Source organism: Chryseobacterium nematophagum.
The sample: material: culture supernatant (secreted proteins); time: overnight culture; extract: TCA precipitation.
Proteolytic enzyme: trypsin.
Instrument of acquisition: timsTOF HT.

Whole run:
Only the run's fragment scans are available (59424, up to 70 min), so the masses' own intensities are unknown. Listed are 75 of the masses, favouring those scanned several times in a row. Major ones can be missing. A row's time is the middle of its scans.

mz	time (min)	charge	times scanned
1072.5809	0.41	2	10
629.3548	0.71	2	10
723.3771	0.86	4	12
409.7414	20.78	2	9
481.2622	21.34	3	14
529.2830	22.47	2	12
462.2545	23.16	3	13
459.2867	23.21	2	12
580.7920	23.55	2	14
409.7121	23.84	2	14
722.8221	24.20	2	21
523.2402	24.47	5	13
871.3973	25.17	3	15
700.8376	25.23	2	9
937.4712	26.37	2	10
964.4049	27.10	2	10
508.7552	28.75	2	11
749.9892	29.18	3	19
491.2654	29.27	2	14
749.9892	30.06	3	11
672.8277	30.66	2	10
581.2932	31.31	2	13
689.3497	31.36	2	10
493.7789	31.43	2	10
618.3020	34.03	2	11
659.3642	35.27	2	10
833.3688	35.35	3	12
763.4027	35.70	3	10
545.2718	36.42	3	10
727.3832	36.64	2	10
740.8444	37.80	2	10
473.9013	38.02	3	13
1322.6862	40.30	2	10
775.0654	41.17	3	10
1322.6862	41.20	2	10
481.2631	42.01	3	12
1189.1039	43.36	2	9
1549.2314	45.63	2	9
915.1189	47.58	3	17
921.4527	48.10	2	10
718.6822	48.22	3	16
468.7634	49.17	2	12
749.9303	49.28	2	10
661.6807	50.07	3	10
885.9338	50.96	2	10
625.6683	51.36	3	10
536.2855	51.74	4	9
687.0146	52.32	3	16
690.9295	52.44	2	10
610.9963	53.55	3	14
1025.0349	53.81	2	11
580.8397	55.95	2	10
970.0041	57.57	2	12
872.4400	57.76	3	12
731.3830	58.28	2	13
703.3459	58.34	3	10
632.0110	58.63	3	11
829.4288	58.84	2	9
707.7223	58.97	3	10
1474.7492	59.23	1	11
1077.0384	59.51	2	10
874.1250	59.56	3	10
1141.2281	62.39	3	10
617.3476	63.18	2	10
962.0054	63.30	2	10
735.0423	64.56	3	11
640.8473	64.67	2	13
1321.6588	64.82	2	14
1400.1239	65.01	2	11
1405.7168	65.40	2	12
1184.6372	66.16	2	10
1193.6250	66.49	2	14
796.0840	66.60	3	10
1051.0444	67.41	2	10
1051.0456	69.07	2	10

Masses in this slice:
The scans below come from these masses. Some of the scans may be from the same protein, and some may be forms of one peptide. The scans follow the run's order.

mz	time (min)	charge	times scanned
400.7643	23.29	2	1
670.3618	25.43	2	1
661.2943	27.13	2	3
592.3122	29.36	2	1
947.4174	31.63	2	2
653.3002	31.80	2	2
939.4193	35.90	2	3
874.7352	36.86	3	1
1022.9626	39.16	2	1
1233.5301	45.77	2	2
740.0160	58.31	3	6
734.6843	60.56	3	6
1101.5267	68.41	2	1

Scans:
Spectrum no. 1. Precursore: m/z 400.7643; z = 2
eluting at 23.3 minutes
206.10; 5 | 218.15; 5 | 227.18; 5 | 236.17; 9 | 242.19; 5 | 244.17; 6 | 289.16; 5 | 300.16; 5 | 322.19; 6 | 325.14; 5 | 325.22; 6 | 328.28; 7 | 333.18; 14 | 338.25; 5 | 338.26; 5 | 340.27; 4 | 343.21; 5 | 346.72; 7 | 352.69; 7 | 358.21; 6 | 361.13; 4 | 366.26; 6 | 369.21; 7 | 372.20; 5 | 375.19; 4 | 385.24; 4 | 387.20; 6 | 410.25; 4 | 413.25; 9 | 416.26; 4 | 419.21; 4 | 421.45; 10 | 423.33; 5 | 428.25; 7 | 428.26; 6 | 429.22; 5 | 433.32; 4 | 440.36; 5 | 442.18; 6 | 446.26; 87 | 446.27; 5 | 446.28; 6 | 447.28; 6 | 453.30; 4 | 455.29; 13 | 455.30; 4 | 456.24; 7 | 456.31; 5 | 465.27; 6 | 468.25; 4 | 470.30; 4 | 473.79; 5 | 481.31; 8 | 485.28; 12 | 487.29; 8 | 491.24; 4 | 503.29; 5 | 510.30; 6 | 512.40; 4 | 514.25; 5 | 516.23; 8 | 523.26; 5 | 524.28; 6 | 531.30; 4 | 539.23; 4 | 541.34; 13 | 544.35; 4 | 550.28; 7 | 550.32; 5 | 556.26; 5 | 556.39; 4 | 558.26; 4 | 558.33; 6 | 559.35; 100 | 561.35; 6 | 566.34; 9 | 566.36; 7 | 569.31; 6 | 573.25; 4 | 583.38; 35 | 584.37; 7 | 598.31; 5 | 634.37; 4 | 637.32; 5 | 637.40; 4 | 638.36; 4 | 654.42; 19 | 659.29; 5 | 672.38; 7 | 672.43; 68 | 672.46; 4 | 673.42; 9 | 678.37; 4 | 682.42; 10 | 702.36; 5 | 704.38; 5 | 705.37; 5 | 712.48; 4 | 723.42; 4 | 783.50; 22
Peak annotations: no ion series assigned
Peptide candidates: unknown

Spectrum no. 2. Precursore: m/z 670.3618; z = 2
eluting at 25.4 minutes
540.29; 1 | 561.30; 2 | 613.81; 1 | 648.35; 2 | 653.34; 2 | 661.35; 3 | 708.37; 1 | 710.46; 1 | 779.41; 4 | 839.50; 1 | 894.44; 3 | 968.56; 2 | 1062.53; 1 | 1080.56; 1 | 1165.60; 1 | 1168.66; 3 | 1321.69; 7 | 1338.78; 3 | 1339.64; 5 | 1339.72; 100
Peak annotations: 708.37 [y5], 779.41 [y6], 894.44 [y7], 540.29 [y9^2], 613.81 [y10^2], 561.30 [b5], 1165.60 [b10], 1062.53 [y9-17], 661.35 [parent-18^2], 1339.72 [parent]
Peptide candidates: {"LFGKDATEFRR": 0.90}

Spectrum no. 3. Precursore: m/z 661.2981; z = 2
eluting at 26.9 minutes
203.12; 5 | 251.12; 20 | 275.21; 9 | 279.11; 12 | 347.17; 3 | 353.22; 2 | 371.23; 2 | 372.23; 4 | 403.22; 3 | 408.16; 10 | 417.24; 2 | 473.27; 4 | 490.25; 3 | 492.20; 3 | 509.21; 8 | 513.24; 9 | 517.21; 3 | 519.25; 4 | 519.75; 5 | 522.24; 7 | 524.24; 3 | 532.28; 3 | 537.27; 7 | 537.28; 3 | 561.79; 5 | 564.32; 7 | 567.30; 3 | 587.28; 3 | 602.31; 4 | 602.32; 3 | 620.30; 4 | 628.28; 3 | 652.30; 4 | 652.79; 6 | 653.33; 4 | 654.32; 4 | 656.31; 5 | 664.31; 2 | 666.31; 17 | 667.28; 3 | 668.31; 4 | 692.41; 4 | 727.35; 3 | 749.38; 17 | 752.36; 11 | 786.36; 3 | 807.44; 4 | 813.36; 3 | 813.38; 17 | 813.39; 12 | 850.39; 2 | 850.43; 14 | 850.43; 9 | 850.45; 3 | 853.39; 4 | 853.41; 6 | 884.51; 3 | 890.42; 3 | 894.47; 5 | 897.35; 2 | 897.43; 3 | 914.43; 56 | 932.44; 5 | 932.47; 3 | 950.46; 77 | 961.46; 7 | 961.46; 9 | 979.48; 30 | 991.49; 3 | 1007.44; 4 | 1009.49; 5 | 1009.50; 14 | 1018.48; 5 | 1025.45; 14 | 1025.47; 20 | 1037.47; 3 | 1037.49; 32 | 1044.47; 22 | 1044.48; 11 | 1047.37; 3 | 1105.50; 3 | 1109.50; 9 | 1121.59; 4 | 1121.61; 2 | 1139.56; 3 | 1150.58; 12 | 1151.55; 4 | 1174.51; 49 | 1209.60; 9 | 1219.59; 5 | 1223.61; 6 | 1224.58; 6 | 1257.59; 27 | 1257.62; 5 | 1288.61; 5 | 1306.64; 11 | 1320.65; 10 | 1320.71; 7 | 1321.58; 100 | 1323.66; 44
Peak annotations: 275.21 [y2], 537.27 [y4], 666.31 [y5], 813.38 [y6], 914.43 [y7], 522.24 [y8^2], 1174.51 [y9], 279.11 [b2], 408.16 [b3], 509.21 [b4], 1047.37 [b8], 473.27 [y4-64], 519.25 [y4-18], 602.32 [y5-64], 749.38 [y6-64], 850.43 [y7-64], 979.48 [y8-64], 1025.47 [y8-18], 513.24 [y8-18^2], 251.12 [a2], 652.30 [parent-18^2], 1321.58 [parent], 652.79 [parent-18^2+i]
Peptide candidates: {"FMETFEM[Oxidation]DKK": 0.99}

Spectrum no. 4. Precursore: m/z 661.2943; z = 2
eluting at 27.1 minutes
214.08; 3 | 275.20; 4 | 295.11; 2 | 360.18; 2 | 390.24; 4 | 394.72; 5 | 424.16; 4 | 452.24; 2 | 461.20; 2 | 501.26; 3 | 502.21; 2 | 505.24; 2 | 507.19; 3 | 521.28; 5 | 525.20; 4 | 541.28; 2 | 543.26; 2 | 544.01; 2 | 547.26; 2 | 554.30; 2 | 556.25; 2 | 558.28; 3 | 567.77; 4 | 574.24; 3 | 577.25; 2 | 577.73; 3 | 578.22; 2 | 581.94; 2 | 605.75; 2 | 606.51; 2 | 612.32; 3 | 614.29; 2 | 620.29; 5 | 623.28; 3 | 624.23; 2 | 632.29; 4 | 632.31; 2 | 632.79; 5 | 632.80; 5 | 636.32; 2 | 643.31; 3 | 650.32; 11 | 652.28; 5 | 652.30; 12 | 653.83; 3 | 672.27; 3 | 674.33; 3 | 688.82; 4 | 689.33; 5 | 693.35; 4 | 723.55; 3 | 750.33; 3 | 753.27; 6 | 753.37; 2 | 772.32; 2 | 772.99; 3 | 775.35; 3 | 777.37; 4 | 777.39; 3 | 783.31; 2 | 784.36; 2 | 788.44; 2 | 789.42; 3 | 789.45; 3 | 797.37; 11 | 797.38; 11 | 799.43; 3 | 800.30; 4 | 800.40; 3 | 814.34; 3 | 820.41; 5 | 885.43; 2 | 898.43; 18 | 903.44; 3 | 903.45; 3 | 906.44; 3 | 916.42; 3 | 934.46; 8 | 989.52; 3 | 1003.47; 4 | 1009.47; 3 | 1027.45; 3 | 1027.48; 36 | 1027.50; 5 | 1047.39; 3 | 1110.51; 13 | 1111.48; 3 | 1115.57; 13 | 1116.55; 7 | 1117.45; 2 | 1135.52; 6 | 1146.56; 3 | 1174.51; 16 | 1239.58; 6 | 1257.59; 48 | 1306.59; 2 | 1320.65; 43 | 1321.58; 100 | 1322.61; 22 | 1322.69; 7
Same precursor as scan 3 and at about the same time. A modification may sit on another residue here, which would move the fragments between the two sites. The peaks in common include that scan's b8, y2 and y9.
Peak annotations: 275.20 [y2], 390.24 [y3], 521.28 [y4], 650.32 [y5], 797.38 [y6], 898.43 [y7], 1027.48 [y8], 1174.51 [y9], 295.11 [b2], 424.16 [b3], 525.20 [b4], 672.27 [b5], 1047.39 [b8], 632.31 [y5-18], 1009.47 [y8-18], 505.24 [y8-18^2], 1110.51 [y9-64], 507.19 [b4-18], 783.31 [b6-18], 1111.48 [b9-64], 652.28 [parent-18^2], 1321.58 [parent]
Peptide candidates: {"FM[Oxidation]ETFEMDKK": 0.99}

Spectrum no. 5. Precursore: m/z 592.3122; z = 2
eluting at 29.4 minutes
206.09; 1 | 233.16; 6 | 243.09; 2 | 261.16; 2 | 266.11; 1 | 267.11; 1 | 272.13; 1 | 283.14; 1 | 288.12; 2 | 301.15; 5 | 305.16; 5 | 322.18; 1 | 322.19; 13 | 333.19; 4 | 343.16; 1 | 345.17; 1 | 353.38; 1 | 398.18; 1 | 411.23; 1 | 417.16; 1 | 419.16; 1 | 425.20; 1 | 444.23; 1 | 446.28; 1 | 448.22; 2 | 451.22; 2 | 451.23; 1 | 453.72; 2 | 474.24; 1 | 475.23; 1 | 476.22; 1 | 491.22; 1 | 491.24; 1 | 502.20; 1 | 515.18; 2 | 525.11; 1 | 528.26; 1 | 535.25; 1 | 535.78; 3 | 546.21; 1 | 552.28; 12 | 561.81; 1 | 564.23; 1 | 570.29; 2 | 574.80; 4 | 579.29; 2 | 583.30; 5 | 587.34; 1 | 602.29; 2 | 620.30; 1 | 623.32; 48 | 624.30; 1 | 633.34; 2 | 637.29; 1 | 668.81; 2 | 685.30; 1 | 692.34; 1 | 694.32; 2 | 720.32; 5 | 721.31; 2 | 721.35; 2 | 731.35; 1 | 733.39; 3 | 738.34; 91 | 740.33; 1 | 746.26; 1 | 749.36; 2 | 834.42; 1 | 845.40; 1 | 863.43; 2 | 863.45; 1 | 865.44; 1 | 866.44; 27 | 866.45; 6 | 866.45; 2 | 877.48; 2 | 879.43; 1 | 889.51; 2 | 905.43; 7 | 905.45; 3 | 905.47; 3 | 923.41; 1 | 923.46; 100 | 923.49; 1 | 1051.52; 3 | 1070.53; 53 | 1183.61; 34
Compared with scan 2, the neutral mass is about 156.10 Da lighter. Moved by the same mass: scan 2's y5 to 552.28 (y4 here), y6 to 623.32 (y5 here), y7 to 738.34 (y6 here).
Peak annotations: 322.19 [y2], 451.23 [y3], 552.28 [y4], 623.32 [y5], 738.34 [y6], 866.44 [y7], 923.46 [y8], 1070.53 [y9], 261.16 [b2], 446.28 [b4], 733.39 [b7], 305.16 [y2-17], 535.25 [y4-17], 720.32 [y6-18], 721.31 [y6-17], 425.20 [y7-17^2], 905.45 [y8-18], 453.72 [y8-17^2], 845.40 [b8-17], 233.16 [a2], 583.30 [parent-18^2], 1183.61 [parent], 333.19 [int FGK], 448.22 [int FGKD]
Peptide candidates: {"LFGKDATEFR": 0.99}

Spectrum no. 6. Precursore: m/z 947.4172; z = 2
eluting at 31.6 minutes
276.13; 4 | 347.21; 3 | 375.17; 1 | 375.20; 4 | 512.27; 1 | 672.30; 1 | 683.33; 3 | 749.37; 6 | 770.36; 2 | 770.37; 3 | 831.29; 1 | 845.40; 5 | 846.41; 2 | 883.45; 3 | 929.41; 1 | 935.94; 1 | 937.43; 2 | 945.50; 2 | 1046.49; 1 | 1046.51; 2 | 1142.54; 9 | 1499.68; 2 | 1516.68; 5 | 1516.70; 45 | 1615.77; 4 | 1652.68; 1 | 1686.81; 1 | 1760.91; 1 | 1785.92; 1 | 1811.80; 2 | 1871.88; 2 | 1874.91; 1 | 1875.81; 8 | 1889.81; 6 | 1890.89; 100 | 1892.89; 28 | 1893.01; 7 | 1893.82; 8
Peak annotations: 512.27 [y4], 683.33 [y6], 770.37 [y7], 883.45 [y8], 1046.51 [y9], 1652.68 [y14], 831.29 [b7-17], 1893.82 [parent]
Peptide candidates: {"QLM[Oxidation]DNDDYLSGNYTTK": 0.90}
Another precursor seems to contribute: GFAVPNYPAEPKNDDEK (2+, m/z 945.95): 276.13 [b3], 375.20 [b4], 749.37 [b7], 845.40 [y7], 846.41 [b8], 1046.49 [b10], 1142.54 [y10], 1516.70 [y13], 1615.77 [y14], 1686.81 [y15]

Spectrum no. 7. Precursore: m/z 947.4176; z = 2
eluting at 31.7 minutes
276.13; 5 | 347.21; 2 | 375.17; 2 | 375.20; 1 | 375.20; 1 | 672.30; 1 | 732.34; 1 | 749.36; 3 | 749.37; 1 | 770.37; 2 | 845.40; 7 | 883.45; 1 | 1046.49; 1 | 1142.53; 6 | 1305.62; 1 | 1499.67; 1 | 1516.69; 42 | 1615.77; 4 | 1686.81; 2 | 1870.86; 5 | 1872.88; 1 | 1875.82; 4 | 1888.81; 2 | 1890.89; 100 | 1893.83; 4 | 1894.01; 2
Peak annotations: 770.37 [y7], 883.45 [y8], 1893.83 [parent]
Peptide candidates: {"QLM[Oxidation]DNDDYLSGNYTTK": 0.60}
Another precursor seems to contribute: GFAVPNYPAEPKNDDEK (2+, m/z 945.95): 276.13 [b3], 375.20 [b4], 749.36 [b7], 845.40 [y7], 1046.49 [b10], 1142.53 [y10], 1516.69 [y13], 1615.77 [y14]

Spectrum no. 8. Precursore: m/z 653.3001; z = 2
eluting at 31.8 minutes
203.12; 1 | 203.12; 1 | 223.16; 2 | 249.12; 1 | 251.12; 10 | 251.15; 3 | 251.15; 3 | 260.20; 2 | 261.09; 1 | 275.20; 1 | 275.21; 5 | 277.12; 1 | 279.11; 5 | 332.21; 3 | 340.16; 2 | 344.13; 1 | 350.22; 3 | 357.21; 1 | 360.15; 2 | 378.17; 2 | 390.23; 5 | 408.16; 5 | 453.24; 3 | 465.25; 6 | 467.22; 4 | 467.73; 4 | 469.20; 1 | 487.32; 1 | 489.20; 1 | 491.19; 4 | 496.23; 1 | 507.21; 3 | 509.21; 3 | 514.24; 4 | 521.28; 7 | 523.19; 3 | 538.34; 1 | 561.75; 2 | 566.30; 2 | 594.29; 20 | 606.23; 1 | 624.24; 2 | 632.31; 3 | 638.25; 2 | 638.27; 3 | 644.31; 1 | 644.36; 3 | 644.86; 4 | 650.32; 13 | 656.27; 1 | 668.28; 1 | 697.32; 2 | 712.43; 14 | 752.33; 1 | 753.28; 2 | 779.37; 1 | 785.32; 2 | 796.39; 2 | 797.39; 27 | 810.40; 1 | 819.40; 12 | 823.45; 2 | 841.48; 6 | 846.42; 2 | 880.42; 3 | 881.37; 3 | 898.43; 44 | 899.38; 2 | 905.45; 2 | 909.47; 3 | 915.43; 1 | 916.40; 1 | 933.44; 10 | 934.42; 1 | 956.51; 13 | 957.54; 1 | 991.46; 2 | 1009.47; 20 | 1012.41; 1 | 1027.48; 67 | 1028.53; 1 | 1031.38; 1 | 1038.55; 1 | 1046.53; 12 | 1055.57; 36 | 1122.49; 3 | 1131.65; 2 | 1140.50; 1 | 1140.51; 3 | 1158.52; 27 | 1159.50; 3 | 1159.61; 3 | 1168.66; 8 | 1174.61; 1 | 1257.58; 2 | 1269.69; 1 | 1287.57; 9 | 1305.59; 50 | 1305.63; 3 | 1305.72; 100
Compared with scan 4, this peptide measures about 15.99 Da lighter. The peaks in common include that scan's y2, y3, y4, y5, y6, y7 and y8. Shifted by that mass: scan 4's b3 to 408.16, b4 to 509.21, b5 to 656.27, b8 to 1031.38, y9 to 1158.52.
Peak annotations: 275.21 [y2], 390.23 [y3], 521.28 [y4], 650.32 [y5], 797.39 [y6], 898.43 [y7], 1027.48 [y8], 514.24 [y8^2], 1158.52 [y9], 279.11 [b2], 408.16 [b3], 509.21 [b4], 656.27 [b5], 785.32 [b6], 1031.38 [b8], 632.31 [y5-18], 779.37 [y6-18], 880.42 [y7-18], 1009.47 [y8-18], 1140.51 [y9-18], 491.19 [b4-18], 638.27 [b5-18], 251.12 [a2], 1305.59 [parent], 360.15 [int ETF-18], 378.17 [int ETF], 507.21 [int ETFE], 523.19 [int FEMD]
Peptide candidates: {"FMETFEMDKK": 0.99}
Another precursor seems to contribute: HLVDEPQNLIK (2+, m/z 653.36): 251.15 [b2], 260.20 [y2], 350.22 [b3], 465.25 [b4], 594.29 [b5], 712.43 [y6], 819.40 [b7], 841.48 [y7], 933.44 [b8], 956.51 [y8], 1046.53 [b9], 1055.57 [y9], 1159.61 [b10], 1168.66 [y10]

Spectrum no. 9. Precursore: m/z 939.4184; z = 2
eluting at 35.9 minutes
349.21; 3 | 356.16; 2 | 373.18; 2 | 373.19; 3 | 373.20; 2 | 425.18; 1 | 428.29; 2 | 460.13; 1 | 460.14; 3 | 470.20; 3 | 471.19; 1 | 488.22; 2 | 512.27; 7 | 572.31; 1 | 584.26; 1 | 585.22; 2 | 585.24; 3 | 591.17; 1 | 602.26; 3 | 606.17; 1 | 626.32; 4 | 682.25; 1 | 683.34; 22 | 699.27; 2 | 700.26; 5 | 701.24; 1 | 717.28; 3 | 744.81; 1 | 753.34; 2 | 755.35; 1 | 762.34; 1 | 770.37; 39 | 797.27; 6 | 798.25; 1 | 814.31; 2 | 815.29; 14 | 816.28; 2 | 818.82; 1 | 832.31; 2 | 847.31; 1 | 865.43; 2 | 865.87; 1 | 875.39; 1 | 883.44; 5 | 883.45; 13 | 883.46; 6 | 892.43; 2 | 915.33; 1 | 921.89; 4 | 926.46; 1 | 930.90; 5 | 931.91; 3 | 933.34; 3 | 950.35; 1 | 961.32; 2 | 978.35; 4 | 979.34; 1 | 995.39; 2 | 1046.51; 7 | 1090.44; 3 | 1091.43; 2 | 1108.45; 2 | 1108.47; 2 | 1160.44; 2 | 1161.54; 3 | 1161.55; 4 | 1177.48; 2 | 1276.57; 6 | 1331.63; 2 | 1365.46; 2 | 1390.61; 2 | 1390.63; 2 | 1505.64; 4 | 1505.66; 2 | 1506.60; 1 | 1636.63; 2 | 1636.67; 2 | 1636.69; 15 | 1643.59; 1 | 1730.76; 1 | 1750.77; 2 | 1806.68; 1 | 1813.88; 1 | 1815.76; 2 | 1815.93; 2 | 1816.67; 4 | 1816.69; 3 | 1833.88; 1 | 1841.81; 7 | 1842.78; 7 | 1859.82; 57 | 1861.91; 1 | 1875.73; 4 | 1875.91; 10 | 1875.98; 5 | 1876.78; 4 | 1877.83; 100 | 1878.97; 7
Relative to scan 6, this peptide measures about 16.00 Da lighter. Shared peaks include that scan's y4, y6, y7, y8 and y9. Shifted by that mass: that scan's y14 to 1636.67.
Peak annotations: 349.21 [y3], 512.27 [y4], 626.32 [y5], 683.34 [y6], 770.37 [y7], 883.45 [y8], 1046.51 [y9], 1161.54 [y10], 1276.57 [y11], 1390.61 [y12], 1505.64 [y13], 1636.67 [y14], 875.39 [y15^2], 373.19 [b3], 488.22 [b4], 602.26 [b5], 717.28 [b6], 832.31 [b7], 995.39 [b8], 1108.47 [b9], 753.34 [y7-17], 865.43 [y8-18], 744.81 [y13-17^2], 356.16 [b3-17], 470.20 [b4-18], 471.19 [b4-17], 584.26 [b5-18], 585.24 [b5-17], 699.27 [b6-18], 700.26 [b6-17], 814.31 [b7-18], 815.29 [b7-17], 978.35 [b8-17], 1090.44 [b9-18], 1091.43 [b9-17], 1177.48 [b10-18], 930.90 [parent-17^2], 1877.83 [parent]
Peptide candidates: {"QLMDNDDYLSGNYTTK": 0.99}

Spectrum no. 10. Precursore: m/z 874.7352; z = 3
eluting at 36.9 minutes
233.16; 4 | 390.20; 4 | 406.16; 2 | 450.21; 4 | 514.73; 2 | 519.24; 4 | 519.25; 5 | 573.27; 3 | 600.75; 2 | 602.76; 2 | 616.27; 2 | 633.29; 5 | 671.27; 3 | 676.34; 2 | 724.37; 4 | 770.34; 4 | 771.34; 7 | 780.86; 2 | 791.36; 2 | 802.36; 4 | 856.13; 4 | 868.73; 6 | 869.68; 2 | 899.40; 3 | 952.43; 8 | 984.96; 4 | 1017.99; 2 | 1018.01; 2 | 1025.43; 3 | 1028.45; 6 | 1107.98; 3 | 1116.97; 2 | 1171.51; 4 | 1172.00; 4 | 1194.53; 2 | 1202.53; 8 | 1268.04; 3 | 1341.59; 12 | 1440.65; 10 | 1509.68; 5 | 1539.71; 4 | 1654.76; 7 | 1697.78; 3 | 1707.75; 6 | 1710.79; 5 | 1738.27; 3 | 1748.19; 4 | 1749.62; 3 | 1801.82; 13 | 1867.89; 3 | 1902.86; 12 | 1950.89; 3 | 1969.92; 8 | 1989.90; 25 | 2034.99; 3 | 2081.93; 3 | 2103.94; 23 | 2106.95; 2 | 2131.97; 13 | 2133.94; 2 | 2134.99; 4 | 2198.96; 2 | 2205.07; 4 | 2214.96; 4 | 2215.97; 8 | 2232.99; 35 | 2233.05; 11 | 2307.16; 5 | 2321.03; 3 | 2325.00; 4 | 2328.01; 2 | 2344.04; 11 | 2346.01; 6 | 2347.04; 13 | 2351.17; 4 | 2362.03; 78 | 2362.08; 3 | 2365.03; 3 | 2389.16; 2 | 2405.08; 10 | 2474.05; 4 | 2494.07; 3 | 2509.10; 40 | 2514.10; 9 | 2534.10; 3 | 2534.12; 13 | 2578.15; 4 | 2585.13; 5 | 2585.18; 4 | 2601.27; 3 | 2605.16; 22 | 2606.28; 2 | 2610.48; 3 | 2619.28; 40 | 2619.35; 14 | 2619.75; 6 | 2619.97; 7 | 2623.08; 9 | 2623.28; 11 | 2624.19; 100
Peak annotations: 724.37 [y6], 602.76 [y10^2], 1341.59 [y11], 1440.65 [y12], 1539.71 [y13], 1654.76 [y14], 1801.82 [y15], 1902.86 [y16], 1989.90 [y17], 2103.94 [y18], 2232.99 [y19], 2362.03 [y20], 2509.10 [y21], 390.20 [b3], 519.24 [b4], 633.29 [b5], 791.36 [b13^2], 2214.96 [y19-18], 2215.97 [y19-17], 1107.98 [y19-18^2], 2344.04 [y20-18], 616.27 [b5-17], 233.16 [a2], 868.73 [parent-18^3]
Peptide candidates: {"IFEENSTFDVVHYDSDKSYNGR": 0.99}

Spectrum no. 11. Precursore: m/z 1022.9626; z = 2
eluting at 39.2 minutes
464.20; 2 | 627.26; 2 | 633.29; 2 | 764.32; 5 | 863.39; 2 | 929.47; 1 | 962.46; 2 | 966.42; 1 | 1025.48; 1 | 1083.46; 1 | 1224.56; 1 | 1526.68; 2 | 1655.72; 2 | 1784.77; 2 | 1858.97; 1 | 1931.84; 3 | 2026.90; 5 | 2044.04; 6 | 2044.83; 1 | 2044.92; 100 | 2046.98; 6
Compared with scan 10, the neutral mass is about 577.27 Da lighter. Shared peaks include that scan's b5. Shifted by that mass: that scan's y11 to 764.32 (y6 here), y12 to 863.39 (y7 here), y13 to 962.46 (y8 here), y15 to 1224.56 (y10 here), y18 to 1526.68 (y13 here).
Peak annotations: 464.20 [y4], 627.26 [y5], 764.32 [y6], 863.39 [y7], 962.46 [y8], 1224.56 [y10], 1526.68 [y13], 1655.72 [y14], 1784.77 [y15], 1931.84 [y16], 966.42 [y16^2], 633.29 [b5], 1083.46 [b9], 2044.92 [parent]
Peptide candidates: {"IFEENSTFDVVHYDSDK": 0.99}

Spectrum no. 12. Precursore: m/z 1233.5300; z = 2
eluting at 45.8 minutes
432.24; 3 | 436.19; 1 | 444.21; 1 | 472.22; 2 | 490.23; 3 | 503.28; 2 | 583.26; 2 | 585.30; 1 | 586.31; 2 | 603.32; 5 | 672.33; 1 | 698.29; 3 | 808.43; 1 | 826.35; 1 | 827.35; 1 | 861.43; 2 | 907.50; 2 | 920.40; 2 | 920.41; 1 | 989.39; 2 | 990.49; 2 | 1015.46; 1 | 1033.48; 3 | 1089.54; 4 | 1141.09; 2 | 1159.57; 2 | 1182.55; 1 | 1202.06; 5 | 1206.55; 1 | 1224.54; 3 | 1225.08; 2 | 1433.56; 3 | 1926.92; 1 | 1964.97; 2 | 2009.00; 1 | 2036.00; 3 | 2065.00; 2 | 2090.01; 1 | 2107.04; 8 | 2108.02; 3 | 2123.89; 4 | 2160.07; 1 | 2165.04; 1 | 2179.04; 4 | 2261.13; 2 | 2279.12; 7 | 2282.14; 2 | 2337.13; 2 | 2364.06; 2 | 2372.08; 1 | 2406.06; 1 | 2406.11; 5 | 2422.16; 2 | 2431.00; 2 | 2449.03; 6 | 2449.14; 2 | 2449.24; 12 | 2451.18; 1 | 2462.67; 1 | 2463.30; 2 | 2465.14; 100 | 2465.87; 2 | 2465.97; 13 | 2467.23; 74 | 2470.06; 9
Peak annotations: 436.19 [y3], 583.26 [y4], 698.29 [y5], 826.35 [y6], 989.39 [y7], 1433.56 [y12], 2123.89 [y18], 490.23 [b5], 603.32 [b6], 920.40 [b9], 1033.48 [b10], 472.22 [b5-18], 585.30 [b6-18], 672.33 [b7-18], 1015.46 [b10-18], 1224.54 [parent-18^2]
Peptide candidates: {"EGGVFISDDIGDNSAYQDFC[Carbamidomethyl]EK": 0.90}

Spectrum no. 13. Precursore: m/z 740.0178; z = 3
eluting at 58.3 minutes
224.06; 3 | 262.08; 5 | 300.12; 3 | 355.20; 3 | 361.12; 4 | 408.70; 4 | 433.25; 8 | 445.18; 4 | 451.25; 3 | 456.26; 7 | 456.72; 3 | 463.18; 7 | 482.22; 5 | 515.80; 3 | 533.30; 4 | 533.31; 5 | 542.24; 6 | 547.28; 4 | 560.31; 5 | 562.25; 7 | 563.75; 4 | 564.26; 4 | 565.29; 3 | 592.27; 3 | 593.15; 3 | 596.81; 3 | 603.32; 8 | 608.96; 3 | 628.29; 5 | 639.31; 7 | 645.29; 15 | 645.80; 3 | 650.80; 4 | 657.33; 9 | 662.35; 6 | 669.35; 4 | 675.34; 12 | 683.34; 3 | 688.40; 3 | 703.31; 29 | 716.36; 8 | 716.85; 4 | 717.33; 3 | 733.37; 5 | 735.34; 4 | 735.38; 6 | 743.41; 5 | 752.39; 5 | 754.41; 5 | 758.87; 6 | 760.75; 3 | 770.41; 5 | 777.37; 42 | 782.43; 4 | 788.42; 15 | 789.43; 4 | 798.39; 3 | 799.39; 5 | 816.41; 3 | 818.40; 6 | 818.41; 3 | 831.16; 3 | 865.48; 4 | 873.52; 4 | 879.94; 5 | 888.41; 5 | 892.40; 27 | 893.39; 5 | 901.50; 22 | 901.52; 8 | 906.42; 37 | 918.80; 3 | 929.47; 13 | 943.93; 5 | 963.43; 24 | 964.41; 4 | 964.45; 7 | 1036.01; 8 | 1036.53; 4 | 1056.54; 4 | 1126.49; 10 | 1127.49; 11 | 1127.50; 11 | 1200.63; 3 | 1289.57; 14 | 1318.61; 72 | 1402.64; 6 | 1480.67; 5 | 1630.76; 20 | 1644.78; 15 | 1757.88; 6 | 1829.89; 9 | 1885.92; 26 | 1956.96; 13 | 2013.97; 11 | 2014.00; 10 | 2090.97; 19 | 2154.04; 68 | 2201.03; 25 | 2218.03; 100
Peak annotations: 355.20 [y3], 456.26 [y4], 603.32 [y5], 892.40 [y7], 963.43 [y8], 482.22 [y8^2], 1126.49 [y9], 563.75 [y9^2], 1289.57 [y10], 645.29 [y10^2], 1402.64 [y11], 1644.78 [y13], 1757.88 [y14], 1885.92 [y16], 1956.96 [y17], 2013.97 [y18], 1036.01 [y19^2], 262.08 [b3], 703.31 [b8], 929.47 [b10], 639.31 [b8-64], 798.39 [b9-18], 865.48 [b10-64], 2218.03 [parent], 361.12 [int AC[Carbamidomethyl]E], 564.26 [y9^2+i], 1127.49 [y9+i], 1127.50 [y9+i]
Peptide candidates: {"M[Oxidation]GGAGALELIYYAC[Carbamidomethyl]EFTHAK": 0.99}

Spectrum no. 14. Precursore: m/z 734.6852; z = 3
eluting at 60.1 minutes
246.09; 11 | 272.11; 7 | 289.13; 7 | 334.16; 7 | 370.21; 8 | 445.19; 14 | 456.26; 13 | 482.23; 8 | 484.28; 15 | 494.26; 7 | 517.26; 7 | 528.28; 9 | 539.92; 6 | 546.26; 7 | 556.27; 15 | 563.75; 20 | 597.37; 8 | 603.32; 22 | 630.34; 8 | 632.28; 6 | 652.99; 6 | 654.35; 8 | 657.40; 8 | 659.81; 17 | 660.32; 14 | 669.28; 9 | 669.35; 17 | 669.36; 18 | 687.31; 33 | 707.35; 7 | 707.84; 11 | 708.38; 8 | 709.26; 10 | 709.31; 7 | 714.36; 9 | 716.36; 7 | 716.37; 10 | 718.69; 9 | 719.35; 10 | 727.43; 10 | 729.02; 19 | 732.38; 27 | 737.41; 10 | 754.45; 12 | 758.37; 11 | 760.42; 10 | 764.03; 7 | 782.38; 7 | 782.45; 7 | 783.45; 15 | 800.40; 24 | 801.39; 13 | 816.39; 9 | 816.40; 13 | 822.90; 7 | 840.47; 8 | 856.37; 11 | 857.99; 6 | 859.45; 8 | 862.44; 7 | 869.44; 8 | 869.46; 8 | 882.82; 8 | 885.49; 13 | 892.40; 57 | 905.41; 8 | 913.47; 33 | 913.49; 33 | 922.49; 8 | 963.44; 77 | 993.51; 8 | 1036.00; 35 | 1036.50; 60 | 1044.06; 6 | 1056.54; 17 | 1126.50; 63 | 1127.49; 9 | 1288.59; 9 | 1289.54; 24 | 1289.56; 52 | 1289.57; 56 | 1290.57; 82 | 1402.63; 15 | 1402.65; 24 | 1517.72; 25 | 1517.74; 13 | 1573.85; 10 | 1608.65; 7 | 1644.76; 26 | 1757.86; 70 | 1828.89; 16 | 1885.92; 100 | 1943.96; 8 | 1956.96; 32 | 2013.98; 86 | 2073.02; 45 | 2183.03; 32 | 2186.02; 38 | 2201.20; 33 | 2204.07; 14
Compared with scan 13, this peptide measures about 16.00 Da lighter. Recurring here: that scan's y10, y11, y13, y14, y16, y17, y18 and y19^2. Moved by the same mass: that scan's b3 to 246.09, b8 to 687.31, b10 to 913.49.
Peak annotations: 456.26 [y4], 603.32 [y5], 732.38 [y6], 892.40 [y7], 963.44 [y8], 482.23 [y8^2], 1126.50 [y9], 563.75 [y9^2], 1289.56 [y10], 1402.65 [y11], 758.37 [y12^2], 1644.76 [y13], 1757.86 [y14], 1828.89 [y15], 1885.92 [y16], 1956.96 [y17], 652.99 [y17^3], 2013.98 [y18], 1036.00 [y19^2], 246.09 [b3], 445.19 [b6], 687.31 [b8], 800.40 [b9], 913.49 [b10], 714.36 [y6-18], 782.38 [b9-18], 885.49 [a10], 1036.50 [y19^2+i], 1290.57 [y10+i]
Peptide candidates: {"MGGAGALELIYYAC[Carbamidomethyl]EFTHAK": 0.99}

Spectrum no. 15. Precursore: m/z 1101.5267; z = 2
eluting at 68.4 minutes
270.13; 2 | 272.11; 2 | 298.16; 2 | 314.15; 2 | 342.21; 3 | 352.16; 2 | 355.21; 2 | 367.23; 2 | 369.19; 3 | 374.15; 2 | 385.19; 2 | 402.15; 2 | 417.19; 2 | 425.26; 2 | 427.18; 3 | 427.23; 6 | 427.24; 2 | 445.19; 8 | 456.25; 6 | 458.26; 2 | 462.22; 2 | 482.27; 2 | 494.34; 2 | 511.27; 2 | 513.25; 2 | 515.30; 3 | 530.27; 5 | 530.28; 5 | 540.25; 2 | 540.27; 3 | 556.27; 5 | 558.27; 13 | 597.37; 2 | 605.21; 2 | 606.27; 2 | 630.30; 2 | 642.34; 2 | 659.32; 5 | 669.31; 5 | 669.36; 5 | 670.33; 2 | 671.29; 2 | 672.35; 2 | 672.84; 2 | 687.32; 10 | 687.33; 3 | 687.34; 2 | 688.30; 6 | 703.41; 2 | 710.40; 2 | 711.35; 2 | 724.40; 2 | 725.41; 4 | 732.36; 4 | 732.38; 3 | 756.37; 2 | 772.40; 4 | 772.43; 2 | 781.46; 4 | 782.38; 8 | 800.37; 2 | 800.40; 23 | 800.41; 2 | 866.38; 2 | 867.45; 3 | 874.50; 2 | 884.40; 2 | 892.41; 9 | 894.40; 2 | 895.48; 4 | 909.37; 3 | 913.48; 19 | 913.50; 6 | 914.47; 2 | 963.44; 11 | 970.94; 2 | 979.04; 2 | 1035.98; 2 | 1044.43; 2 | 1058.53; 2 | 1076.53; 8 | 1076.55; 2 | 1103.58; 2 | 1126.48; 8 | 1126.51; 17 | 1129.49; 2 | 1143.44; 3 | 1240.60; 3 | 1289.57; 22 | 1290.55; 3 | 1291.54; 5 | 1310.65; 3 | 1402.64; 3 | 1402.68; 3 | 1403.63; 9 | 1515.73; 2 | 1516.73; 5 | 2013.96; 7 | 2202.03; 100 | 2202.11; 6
The same neutral mass as scan 14, in a different charge state, but 8 min later. Shared peaks include that scan's y4, y6, y7, y8, y9, y10, y11 and y18.
Peak annotations: 355.21 [y3], 456.25 [y4], 732.36 [y6], 892.41 [y7], 963.44 [y8], 1126.51 [y9], 1289.57 [y10], 1402.64 [y11], 1515.73 [y12], 2013.96 [y18], 374.15 [b5], 445.19 [b6], 558.27 [b7], 687.32 [b8], 800.40 [b9], 913.48 [b10], 1076.55 [b11], 1310.65 [b13], 427.18 [b6-18], 540.27 [b7-18], 669.31 [b8-18], 782.38 [b9-18], 895.48 [b10-18], 1058.53 [b11-18], 417.19 [a6], 530.28 [a7], 659.32 [a8], 772.40 [a9], 2202.03 [parent]
Peptide candidates: {"MGGAGALELIYYAC[Carbamidomethyl]EFTHAK": 0.99}

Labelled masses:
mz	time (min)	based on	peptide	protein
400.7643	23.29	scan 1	unknown	-
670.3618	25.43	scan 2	LFGKDATEFRR	Class I SAM-dependent methyltransferase (A0A3M7LFZ7)
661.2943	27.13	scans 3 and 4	FM[Oxidation]ETFEMDKK	accC
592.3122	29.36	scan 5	LFGKDATEFR	Class I SAM-dependent methyltransferase (A0A3M7LFZ7)
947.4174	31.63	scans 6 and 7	QLM[Oxidation]DNDDYLSGNYTTK	accC
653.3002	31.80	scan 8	FMETFEMDKK	accC
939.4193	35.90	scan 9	QLMDNDDYLSGNYTTK	accC
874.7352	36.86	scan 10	IFEENSTFDVVHYDSDKSYNGR	Class I SAM-dependent methyltransferase (A0A3M7LFZ7)
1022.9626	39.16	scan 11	IFEENSTFDVVHYDSDK	Class I SAM-dependent methyltransferase (A0A3M7LFZ7)
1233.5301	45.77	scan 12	EGGVFISDDIGDNSAYQDFC[Carbamidomethyl]EK	Class I SAM-dependent methyltransferase (A0A3M7LFZ7)
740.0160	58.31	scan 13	M[Oxidation]GGAGALELIYYAC[Carbamidomethyl]EFTHAK	Class I SAM-dependent methyltransferase (A0A3M7LFZ7)
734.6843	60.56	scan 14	MGGAGALELIYYAC[Carbamidomethyl]EFTHAK	Class I SAM-dependent methyltransferase (A0A3M7LFZ7)
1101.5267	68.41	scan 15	MGGAGALELIYYAC[Carbamidomethyl]EFTHAK	Class I SAM-dependent methyltransferase (A0A3M7LFZ7)

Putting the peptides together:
- Scans 2, 5, 10, 11, 12, 13, 14 and 15: 6 peptides of Class I SAM-dependent methyltransferase (D1632_03440, A0A3M7LFZ7). These scans cover residues 63-73, 93-112, 181-202 and 215-236 of its 256 residues.
- Scans 3, 4, 6, 8 and 9: 2 peptides of Biotin carboxylase (accC, A0A3M7L812). These scans cover residues 422-447 of its 451 residues. Scan 7 may belong here too.